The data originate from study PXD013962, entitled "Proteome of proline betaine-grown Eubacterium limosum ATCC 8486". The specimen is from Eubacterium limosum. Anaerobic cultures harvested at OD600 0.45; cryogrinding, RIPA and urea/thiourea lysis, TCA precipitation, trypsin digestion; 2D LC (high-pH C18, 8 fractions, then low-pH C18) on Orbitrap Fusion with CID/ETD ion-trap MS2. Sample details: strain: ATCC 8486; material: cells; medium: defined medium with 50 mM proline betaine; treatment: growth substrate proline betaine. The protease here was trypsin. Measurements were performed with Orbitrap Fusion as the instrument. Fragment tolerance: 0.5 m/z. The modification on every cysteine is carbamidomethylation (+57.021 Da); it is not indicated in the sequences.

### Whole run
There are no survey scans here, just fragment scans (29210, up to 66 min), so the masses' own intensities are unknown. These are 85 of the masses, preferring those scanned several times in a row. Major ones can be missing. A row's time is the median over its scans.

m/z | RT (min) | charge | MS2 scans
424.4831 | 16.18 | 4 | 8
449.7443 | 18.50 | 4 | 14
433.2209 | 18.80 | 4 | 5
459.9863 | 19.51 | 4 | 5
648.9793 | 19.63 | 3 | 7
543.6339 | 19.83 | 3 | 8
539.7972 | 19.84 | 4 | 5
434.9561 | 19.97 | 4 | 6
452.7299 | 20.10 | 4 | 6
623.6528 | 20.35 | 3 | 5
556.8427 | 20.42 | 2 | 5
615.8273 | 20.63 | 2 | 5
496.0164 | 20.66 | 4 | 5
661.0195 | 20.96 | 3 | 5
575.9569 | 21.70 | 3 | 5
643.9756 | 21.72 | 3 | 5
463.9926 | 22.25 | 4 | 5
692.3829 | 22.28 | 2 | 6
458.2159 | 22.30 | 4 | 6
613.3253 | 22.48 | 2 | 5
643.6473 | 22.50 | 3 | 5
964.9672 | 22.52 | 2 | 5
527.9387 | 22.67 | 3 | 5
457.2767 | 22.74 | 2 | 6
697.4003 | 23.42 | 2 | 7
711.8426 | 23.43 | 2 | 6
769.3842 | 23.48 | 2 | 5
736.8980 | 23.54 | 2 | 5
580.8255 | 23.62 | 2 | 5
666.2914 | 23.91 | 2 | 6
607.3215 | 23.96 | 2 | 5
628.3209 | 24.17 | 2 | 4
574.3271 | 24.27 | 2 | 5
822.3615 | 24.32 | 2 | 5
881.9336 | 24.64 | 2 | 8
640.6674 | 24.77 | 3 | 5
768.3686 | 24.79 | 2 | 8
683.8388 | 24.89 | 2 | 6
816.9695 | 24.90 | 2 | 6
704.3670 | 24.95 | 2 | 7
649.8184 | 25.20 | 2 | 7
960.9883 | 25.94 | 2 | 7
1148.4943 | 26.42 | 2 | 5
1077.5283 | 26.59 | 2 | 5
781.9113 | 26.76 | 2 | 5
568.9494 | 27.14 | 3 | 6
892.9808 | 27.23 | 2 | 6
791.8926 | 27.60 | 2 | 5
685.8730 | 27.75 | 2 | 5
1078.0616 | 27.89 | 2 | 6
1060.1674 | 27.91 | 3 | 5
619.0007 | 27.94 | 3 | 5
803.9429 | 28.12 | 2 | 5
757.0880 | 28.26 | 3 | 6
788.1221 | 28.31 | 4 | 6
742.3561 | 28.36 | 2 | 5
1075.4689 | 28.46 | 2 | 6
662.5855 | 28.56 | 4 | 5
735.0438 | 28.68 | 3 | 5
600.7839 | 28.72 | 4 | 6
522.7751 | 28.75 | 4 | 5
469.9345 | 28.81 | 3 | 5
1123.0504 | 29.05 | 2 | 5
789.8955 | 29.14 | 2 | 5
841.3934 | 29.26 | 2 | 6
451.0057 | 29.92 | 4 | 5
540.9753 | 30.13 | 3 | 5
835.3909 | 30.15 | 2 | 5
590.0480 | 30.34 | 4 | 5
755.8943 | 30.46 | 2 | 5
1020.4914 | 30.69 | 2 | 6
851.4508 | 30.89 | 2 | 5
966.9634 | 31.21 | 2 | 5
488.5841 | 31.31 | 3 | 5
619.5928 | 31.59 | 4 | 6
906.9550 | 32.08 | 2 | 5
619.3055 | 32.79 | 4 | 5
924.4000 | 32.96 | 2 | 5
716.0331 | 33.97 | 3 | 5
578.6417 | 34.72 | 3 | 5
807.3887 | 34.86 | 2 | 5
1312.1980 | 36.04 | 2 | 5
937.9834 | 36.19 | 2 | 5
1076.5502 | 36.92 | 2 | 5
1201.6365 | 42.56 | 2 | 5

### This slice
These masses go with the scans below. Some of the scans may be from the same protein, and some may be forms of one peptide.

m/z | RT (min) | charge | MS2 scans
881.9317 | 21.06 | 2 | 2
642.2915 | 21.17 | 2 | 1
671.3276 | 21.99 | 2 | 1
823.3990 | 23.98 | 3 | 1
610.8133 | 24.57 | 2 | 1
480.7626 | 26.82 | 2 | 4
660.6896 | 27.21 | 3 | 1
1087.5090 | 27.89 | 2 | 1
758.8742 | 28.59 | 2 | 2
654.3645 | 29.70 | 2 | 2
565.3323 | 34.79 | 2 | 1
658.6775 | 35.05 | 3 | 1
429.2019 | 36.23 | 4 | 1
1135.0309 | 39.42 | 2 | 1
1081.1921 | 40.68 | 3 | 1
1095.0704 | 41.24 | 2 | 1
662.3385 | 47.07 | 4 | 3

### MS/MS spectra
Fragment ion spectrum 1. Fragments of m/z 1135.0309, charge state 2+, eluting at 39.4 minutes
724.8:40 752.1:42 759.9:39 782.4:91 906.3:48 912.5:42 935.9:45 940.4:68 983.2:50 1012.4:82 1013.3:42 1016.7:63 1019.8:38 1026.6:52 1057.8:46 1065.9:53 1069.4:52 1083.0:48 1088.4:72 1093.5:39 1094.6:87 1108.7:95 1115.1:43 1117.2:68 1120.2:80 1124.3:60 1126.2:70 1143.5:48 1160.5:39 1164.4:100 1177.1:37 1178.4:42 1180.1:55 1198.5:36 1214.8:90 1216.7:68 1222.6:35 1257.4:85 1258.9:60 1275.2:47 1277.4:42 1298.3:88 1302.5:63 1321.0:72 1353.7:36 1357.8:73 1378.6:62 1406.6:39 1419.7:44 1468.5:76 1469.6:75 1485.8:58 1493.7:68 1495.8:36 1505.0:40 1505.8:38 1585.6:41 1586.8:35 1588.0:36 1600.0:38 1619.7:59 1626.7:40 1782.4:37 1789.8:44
Candidate: DGVITAINVENETMVEYDEK [90%]
Assignments: y(6) 782.4; b(10) 1012.4; b(10) M+1 1013.3; precursor-H2O^2+ 1126.2; y(9) 1143.5; y(10) 1257.4

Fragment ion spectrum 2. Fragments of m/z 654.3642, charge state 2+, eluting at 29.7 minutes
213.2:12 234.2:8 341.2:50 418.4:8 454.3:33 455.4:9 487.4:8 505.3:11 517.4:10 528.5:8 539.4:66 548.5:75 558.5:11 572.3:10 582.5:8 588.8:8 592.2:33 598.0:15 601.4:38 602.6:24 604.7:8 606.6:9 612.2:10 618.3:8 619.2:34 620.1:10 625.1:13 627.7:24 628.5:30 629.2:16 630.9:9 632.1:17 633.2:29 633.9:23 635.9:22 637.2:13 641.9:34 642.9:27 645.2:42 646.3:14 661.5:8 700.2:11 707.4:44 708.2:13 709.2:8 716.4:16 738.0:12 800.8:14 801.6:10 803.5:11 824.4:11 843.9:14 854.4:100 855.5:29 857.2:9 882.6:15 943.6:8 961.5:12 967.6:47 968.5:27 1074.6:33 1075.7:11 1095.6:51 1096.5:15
Candidate: IVQIFDSSALSK [99%]
Assignments: b(2) 213.2; y(2) 234.2; b(3) 341.2; y(4) 418.4; b(4) 454.3; b(4) M+1 455.4; y(5) 505.3; y(10)^2+ 548.5; y(6) 592.2; y(11)^2+ 598.0; b(5) 601.4; precursor-H2O^2+ 645.2; y(7) 707.4; y(7) M+1 708.2; b(6) 716.4; b(7) 803.5; y(8) 854.4; y(8) M+1 855.5; b(9)-H2O 943.6; b(9) 961.5; y(9) 967.6; y(9) M+1 968.5; b(10) 1074.6; b(10) M+1 1075.7; y(10) 1095.6; y(10) M+1 1096.5

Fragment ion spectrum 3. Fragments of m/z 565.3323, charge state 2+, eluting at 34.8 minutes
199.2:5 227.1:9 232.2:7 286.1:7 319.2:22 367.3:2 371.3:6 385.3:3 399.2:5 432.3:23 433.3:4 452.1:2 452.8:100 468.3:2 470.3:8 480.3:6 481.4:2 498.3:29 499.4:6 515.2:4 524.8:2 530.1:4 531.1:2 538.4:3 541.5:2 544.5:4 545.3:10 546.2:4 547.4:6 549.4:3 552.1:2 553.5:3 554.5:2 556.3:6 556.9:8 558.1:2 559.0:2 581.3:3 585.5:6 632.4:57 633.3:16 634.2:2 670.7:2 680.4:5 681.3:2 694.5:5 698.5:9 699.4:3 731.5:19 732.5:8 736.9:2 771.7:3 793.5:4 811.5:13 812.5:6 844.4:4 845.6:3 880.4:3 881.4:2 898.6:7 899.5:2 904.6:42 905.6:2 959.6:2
Candidate: LGDLVSLLSGR [99%]
Assignments: y(2) 232.2; b(3) 286.1; y(3) 319.2; a(4) 371.3; b(4) 399.2; y(4) 432.3; y(4) M+1 433.3; b(5) 498.3; b(5) M+1 499.4; y(5) 545.3; y(5) M+1 546.2; b(6) 585.5; y(6) 632.4; y(6) M+1 633.3; b(7)-H2O 680.4; b(7)-H2O M+1 681.3; b(7) 698.5; b(7) M+1 699.4; y(7) 731.5; y(7) M+1 732.5; b(8)-H2O 793.5; b(8) 811.5; b(8) M+1 812.5; b(9) 898.6; b(9) M+1 899.5

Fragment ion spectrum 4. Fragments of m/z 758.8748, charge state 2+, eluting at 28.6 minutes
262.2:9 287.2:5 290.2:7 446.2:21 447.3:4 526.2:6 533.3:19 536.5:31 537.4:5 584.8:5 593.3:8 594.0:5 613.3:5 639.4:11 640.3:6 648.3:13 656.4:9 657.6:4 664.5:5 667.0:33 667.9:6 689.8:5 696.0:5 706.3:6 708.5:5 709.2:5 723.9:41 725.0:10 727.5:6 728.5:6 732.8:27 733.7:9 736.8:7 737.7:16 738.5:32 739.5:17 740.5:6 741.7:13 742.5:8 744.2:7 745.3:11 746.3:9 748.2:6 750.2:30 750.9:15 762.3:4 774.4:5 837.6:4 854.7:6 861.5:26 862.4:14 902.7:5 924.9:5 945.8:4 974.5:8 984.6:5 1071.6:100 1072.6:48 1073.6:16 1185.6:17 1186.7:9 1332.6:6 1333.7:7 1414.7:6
Candidate: IAFNPLVNDNEDR [99%]
Assignments: y(2) 290.2; b(4) 446.2; b(4) M+1 447.3; b(5)-NH3 526.2; y(4) 533.3; y(9)^2+ 536.5; y(10)^2+ 593.3; b(6)-NH3 639.4; b(6)-NH3 M+1 640.3; y(5) 648.3; b(6) 656.4; b(6) M+1 657.6; y(11)^2+ 667.0; a(7) 727.5; b(7)-NH3 738.5; b(7)-NH3 M+1 739.5; y(6)-H2O 744.2; y(6)-NH3 745.3; precursor-H2O^2+ 750.2; y(6) 762.3; y(7) 861.5; y(7) M+1 862.4; y(8) 974.5; b(9) 984.6; y(9) 1071.6; y(9) M+1 1072.6; y(10) 1185.6; y(10) M+1 1186.7; y(11) 1332.6

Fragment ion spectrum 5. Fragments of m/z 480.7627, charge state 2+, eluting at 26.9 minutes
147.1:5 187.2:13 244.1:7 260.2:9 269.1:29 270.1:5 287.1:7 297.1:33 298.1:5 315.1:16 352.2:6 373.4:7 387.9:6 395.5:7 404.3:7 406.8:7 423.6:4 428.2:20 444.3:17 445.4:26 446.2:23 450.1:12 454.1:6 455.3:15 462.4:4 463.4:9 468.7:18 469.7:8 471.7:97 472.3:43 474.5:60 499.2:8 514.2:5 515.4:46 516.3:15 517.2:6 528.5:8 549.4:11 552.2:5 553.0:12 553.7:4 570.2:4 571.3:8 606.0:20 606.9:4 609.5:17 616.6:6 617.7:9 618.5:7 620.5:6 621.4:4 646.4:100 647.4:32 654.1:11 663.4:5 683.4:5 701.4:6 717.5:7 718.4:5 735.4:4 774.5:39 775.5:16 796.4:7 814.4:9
Candidate: not identified

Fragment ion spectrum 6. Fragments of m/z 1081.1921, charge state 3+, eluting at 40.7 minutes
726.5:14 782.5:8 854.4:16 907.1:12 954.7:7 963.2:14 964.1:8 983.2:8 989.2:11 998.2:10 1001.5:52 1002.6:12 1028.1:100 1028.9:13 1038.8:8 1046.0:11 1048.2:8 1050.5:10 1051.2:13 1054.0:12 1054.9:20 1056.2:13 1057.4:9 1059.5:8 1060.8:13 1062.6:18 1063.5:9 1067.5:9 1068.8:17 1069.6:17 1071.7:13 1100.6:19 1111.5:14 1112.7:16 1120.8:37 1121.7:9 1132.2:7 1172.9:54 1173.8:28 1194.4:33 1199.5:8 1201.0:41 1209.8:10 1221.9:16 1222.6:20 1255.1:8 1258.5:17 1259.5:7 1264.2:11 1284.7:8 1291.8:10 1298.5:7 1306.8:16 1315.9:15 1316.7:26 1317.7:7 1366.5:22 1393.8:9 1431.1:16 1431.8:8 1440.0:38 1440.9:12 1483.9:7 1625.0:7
Candidate: FAVQTPAHINSSAWISDVSEVFQDTFSTR via the M+1 peak [65%] / FAVQTPAHIN[Deamidated]SSAWISDVSEVFQDTFSTR [20%] / none of these [15%]
Either deamidation, or the instrument picked a heavier isotope.
Assignments, taking the likeliest candidate: y(6) 726.5; y(7) 854.4; b(18)^2+ 963.2; y(8) 1001.5; y(8) M+1 1002.6; y(9) 1100.6; b(21)-H2O^2+ 1111.5; b(21)^2+ 1120.8; b(22)^2+ 1194.4; b(23)^2+ 1258.5; b(24)^2+ 1315.9; y(11) 1316.7; y(11) M+1 1317.7; b(25)^2+ 1366.5; b(26)^2+ 1440.0

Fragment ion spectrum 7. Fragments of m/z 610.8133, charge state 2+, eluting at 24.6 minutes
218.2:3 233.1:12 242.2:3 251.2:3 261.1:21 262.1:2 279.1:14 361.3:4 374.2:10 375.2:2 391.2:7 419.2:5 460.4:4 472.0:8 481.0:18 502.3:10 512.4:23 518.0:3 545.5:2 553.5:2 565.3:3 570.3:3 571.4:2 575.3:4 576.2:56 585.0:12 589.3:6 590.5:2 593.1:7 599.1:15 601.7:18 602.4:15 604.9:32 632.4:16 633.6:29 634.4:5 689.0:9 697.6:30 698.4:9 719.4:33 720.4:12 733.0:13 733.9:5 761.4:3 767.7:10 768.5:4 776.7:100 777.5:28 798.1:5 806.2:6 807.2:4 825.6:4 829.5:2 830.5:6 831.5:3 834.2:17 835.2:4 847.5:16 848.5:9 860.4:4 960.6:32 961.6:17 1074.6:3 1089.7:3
Candidate: MELQSGDVTIK [99%]
Assignments: a(2) 233.1; y(2)-H2O 242.2; b(2) 261.1; y(3) 361.3; b(3) 374.2; b(3) M+1 375.2; y(4) 460.4; y(9)^2+ 481.0; b(4) 502.3; y(10)^2+ 545.5; y(5) 575.3; b(5) 589.3; b(5) M+1 590.5; precursor-H2O^2+ 601.7; y(6) 632.4; y(7) 719.4; y(7) M+1 720.4; b(7) 761.4; y(8)-H2O 829.5; y(8)-NH3 830.5; y(8)-NH3 M+1 831.5; y(8) 847.5; y(8) M+1 848.5; b(8) 860.4; y(9) 960.6; b(10) 1074.6; y(10) 1089.7

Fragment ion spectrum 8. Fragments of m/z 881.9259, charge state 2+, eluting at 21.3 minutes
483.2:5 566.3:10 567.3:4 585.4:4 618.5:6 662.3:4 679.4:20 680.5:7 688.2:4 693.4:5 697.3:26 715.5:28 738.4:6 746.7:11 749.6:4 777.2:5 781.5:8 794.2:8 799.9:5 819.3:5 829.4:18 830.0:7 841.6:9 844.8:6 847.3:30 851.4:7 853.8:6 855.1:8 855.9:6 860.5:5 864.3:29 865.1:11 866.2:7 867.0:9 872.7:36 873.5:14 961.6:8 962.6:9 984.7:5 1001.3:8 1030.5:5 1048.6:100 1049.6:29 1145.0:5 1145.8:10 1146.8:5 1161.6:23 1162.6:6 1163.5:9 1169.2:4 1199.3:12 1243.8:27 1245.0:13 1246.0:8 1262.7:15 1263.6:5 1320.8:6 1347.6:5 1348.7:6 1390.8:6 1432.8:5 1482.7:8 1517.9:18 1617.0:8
Candidate: EAATQTISNNDSDAVVK [99%]
Assignments: b(5)-H2O 483.2; b(6)-NH3 585.4; y(6) 618.5; b(7)-H2O 697.3; b(7) 715.5; y(14)^2+ 746.7; y(8)-H2O 829.4; y(8) 847.3; precursor-H2O^2+ 872.7; y(9) 961.6; y(10) 1048.6; y(10) M+1 1049.6; b(11) 1145.8; b(11) M+1 1146.8; y(11) 1161.6; y(11) M+1 1162.6; y(12) 1262.7; y(12) M+1 1263.6; b(13) 1347.6; y(13) 1390.8; b(15) 1517.9; b(16) or y(16)-NH3 1617.0

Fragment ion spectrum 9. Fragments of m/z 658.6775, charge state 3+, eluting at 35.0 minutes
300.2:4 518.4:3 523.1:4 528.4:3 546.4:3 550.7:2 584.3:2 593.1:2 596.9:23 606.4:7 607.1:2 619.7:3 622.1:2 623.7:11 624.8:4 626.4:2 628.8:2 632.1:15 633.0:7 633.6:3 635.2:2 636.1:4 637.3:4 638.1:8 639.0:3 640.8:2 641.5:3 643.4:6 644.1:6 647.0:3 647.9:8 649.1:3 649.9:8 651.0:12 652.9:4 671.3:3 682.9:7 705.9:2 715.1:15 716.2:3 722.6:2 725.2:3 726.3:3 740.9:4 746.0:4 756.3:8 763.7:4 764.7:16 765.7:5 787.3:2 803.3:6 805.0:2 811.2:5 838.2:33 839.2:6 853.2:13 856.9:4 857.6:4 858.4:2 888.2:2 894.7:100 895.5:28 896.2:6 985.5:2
Candidate: SVLFVSELDNTLLHSDGK [90%]
Assignments: b(3) 300.2; b(5) 546.4; y(16)^3+ 596.9; b(12)-H2O^2+ 651.0; y(13)^2+ 715.1; y(14)^2+ 764.7; y(15)^2+ 838.2; y(16)^2+ 894.7

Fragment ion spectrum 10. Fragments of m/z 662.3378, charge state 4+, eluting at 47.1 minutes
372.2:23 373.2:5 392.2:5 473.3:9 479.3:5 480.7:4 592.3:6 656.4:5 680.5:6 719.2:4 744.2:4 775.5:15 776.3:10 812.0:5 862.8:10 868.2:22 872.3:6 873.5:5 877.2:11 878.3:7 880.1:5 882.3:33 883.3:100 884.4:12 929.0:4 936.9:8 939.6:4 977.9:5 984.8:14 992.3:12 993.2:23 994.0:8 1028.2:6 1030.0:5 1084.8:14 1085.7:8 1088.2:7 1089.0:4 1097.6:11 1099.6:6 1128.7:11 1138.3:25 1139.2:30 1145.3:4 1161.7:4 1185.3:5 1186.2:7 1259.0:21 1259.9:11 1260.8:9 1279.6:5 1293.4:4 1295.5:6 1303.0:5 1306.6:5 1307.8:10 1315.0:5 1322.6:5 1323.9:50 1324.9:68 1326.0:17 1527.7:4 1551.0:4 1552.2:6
Candidate: unidentified

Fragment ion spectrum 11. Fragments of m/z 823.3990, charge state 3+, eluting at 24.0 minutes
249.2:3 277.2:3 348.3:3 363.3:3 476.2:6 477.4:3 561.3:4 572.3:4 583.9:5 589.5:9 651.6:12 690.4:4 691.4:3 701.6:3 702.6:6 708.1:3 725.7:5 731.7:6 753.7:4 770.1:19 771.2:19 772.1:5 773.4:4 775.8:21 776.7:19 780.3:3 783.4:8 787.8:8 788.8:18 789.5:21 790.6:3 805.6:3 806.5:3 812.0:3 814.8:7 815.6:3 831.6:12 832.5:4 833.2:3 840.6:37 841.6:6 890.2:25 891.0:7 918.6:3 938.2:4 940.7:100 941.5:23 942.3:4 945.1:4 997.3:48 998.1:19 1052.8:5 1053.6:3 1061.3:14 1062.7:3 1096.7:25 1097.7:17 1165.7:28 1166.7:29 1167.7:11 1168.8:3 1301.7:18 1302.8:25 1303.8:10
Candidate: LYAQITVEPGCSIGSHEHVNEK [90%]
Assignments: a(2) 249.2; b(2) 277.2; b(3) 348.3; b(4) 476.2; b(5)-NH3 572.3; b(5) 589.5; b(12)-H2O^2+ 651.6; b(6) 690.4; y(14)^2+ 775.8; b(15)^2+ 788.8; b(7) 789.5; b(7) M+1 790.6; y(15)-H2O^2+ 831.6; y(15)^2+ 840.6; y(16)^2+ 890.2; b(8) 918.6; y(17)^2+ 940.7; y(18)^2+ 997.3; y(19)^2+ 1061.3; y(20)^2+ 1096.7; b(12)-H2O 1301.7

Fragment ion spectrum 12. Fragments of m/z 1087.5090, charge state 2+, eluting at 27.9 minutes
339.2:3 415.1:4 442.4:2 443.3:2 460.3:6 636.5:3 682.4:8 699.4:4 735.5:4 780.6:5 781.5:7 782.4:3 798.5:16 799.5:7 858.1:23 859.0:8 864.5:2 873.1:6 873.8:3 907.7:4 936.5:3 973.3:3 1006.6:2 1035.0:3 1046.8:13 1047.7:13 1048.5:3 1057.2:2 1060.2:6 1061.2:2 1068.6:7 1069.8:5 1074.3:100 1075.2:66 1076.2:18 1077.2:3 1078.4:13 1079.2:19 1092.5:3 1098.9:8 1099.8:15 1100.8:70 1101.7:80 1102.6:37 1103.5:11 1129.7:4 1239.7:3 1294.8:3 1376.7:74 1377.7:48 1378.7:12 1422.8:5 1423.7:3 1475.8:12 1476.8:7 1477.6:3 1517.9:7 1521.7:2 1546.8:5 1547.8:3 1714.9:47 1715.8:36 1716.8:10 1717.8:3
Candidate: QTMVPAAVPDASAAEVCEEAK [99%]
Assignments: b(4)-H2O 442.4; b(4) 460.3; y(5) 636.5; b(7)-NH3 682.4; b(7) 699.4; y(6) 735.5; b(8)-H2O 780.6; b(8)-NH3 781.5; b(8)-NH3 M+1 782.4; b(8) 798.5; b(8) M+1 799.5; y(17)^2+ 858.1; y(7) 864.5; y(18)^2+ 907.7; y(19)^2+ 973.3; y(9) 1006.6; precursor-H2O^2+ 1078.4; b(13) 1239.7; y(13) 1376.7; y(13) M+1 1377.7; b(15)-NH3 1422.8; b(15)-NH3 M+1 1423.7; y(14) 1475.8; y(14) M+1 1476.8; b(16)-NH3 1521.7; y(15) 1546.8; y(15) M+1 1547.8; y(17) 1714.9; y(17) M+1 1715.8

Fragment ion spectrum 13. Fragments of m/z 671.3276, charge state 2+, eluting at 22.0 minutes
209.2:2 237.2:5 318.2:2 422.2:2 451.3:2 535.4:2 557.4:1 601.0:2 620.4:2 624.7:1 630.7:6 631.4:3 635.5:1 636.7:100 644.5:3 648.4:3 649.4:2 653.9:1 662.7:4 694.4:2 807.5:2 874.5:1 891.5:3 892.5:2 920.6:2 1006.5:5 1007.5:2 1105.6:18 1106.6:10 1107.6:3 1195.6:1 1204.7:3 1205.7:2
Candidate: HVVDQDILCDK [99%]
Assignments: a(2) 209.2; b(2) 237.2; b(3)-H2O 318.2; y(3) 422.2; b(4) 451.3; y(4) 535.4; y(5) 648.4; y(5) M+1 649.4; b(6) 694.4; b(7) 807.5; y(7) 891.5; y(7) M+1 892.5; b(8) 920.6; y(8) 1006.5; y(8) M+1 1007.5; y(9) 1105.6; y(9) M+1 1106.6; b(10) 1195.6; y(10) 1204.7; y(10) M+1 1205.7

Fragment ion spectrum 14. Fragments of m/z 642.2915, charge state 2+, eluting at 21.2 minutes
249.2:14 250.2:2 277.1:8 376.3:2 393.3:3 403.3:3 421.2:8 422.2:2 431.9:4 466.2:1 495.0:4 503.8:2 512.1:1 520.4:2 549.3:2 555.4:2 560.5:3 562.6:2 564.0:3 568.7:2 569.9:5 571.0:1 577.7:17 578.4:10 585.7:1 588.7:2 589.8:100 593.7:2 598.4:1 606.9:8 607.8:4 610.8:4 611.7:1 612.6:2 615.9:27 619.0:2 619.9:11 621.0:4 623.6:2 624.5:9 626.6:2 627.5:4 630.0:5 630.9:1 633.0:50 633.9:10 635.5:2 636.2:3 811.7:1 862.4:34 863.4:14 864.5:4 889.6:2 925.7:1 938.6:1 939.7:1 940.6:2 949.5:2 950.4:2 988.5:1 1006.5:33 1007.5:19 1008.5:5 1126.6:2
Candidate: YIGSPESQMDR via the M+1 peak [99%]
Assignments: a(2) 249.2; b(2) 277.1; a(4) 393.3; y(7)^2+ 431.9; y(9)^2+ 503.8; y(10)^2+ 560.5; precursor-H2O^2+ 633.0; y(5) 636.2; y(7) 862.4; y(7) M+1 863.4; y(9) 1006.5; y(9) M+1 1007.5

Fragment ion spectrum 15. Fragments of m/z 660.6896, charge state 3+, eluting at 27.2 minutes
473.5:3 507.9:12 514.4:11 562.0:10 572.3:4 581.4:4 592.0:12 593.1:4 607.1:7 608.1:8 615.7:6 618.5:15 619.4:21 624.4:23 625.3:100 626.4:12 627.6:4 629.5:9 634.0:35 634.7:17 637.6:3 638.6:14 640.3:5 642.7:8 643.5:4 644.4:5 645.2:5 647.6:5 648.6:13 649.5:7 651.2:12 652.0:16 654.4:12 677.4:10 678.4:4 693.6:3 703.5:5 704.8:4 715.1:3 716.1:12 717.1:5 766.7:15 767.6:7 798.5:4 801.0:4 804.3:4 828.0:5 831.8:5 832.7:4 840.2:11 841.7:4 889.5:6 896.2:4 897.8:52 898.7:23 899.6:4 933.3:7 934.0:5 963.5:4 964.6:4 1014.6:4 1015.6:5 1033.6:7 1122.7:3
Candidate: LADFTSNSKPTITEVINK via the M+2 peak [99%]
Assignments: y(9)^2+ 507.9; b(12)-H2O^2+ 629.5; b(12)^2+ 638.6; precursor-H2O^3+ 654.4; y(6) 703.5; y(13)^2+ 716.1; y(14)^2+ 766.7; y(7)-H2O 798.5; y(15)^2+ 840.2; y(16)^2+ 897.8; b(9) 964.6; y(9) 1014.6

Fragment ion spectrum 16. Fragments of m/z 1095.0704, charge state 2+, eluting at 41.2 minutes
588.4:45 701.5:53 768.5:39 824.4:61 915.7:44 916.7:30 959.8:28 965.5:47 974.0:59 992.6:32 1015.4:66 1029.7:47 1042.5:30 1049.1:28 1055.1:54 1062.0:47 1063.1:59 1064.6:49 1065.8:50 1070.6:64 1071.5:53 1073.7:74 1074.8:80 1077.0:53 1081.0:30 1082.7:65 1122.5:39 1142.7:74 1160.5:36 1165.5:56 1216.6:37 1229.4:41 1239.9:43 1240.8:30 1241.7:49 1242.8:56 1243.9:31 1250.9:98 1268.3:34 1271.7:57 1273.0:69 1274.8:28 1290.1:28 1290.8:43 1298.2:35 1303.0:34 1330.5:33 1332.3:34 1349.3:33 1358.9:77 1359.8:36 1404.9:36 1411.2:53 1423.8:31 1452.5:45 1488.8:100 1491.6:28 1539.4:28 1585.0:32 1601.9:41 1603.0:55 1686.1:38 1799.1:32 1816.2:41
Candidate: IEACLDESEINTLITLLNK [99%]
Assignments: y(5) 588.4; y(6) 701.5; y(8) 915.7; y(8) M+1 916.7; y(17)^2+ 974.0; y(9) 1029.7; y(10) 1142.7; b(10) 1160.5; y(11) 1271.7; y(12) 1358.9; y(12) M+1 1359.8; b(13) 1488.8; b(14) 1601.9; y(14) 1603.0

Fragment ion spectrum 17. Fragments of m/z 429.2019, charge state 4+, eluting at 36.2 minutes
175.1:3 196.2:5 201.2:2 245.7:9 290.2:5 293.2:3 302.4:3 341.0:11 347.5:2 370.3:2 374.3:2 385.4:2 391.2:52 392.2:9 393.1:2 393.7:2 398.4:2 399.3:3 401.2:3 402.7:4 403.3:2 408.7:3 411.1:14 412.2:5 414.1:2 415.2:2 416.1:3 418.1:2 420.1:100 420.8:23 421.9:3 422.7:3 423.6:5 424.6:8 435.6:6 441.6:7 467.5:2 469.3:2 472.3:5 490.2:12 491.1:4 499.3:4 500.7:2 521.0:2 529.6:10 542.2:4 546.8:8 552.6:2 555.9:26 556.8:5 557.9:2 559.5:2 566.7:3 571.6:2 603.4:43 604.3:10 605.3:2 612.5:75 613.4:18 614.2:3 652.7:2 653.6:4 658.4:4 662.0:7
Candidate: M[Oxidation]IDDGEWFTIVTDR [25%] / M[Oxidation]IDDGEWFTLVTDR [25%] / none of these [50%]
The sequence fits with Ile and with Leu.
Assignments, taking the likeliest candidate: y(1) 175.1; y(4)^2+ 245.7; y(2) 290.2; y(3) 391.2; y(3) M+1 392.2; y(4) 490.2; y(5) 603.4; y(5) M+1 604.3; y(10)^2+ 612.5

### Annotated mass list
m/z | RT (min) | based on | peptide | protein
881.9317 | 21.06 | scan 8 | EAATQTISNNDSDAVVK | HAD hydrolase family protein (A0ABT5UMP8)
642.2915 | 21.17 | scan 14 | YIGSPESQMDR via the M+1 peak | GmrSD restriction endonucleases N-terminal domain-containing protein (A0AAC9W2A2)
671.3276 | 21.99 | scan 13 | HVVDQDILCDK | Cupin domain-containing protein (A0ABT5UKU0)
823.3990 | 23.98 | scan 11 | LYAQITVEPGCSIGSHEHVNEK | Cupin domain-containing protein (A0ABT5UKU0)
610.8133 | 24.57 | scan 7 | MELQSGDVTIK | accB
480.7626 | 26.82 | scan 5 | unknown | -
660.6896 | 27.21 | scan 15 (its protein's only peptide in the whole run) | LADFTSNSKPTITEVINK via the M+2 peak | MarR family transcriptional regulator (A0ABT5UQ32) (rests on one peptide)
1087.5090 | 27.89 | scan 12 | QTMVPAAVPDASAAEVCEEAK | accB
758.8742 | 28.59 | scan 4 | IAFNPLVNDNEDR | GmrSD restriction endonucleases N-terminal domain-containing protein (A0AAC9W2A2)
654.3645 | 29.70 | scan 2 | IVQIFDSSALSK | accB
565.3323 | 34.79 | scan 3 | LGDLVSLLSGR | GmrSD restriction endonucleases N-terminal domain-containing protein (A0AAC9W2A2)
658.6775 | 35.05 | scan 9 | SVLFVSELDNTLLHSDGK | HAD hydrolase family protein (A0ABT5UMP8)
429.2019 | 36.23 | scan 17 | M[Oxidation]IDDGEWFTIVTDR (only a guess) | HAD hydrolase family protein (A0ABT5UMP8), if the peptide is right
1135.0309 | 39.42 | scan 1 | DGVITAINVENETMVEYDEK | accB
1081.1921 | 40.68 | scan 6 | FAVQTPAHINSSAWISDVSEVFQDTFSTR via the M+1 peak (uncertain) | GmrSD restriction endonucleases N-terminal domain-containing protein (A0AAC9W2A2)
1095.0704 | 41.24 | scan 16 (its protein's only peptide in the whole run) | IEACLDESEINTLITLLNK | MarR family transcriptional regulator (A0ABT5UQ32) (rests on one peptide)
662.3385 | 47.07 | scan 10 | unknown | -

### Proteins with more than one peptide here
- Scans 1, 2, 7 and 12: 4 peptides of Biotin carboxyl carrier protein of acetyl-CoA carboxylase (accB, A0AAC9QW04). These scans cover residues 9-31, 49-69 and 122-141 of its 149 residues.
- Scans 3, 4, 6 and 14: 4 peptides of GmrSD restriction endonucleases N-terminal domain-containing protein (B2M23_04415, A0AAC9W2A2). These scans cover residues 112-153, 303-313 and 407-417 of its 605 residues.
- Scans 8 and 9: 2 peptides of HAD hydrolase family protein (PTZ04_07990, A0ABT5UMP8). These scans cover residues 164-181 and 413-429 of its 441 residues. Scan 17 may belong here too.
- Scans 11 and 13: 2 peptides of Cupin domain-containing protein (PTZ04_04585, A0ABT5UKU0). These scans cover residues 27-37 and 40-61 of its 120 residues.
- Scans 15 and 16: 2 peptides of MarR family transcriptional regulator (PTZ04_12430, A0ABT5UQ32). These scans cover residues 57-74 and 119-137 of its 139 residues.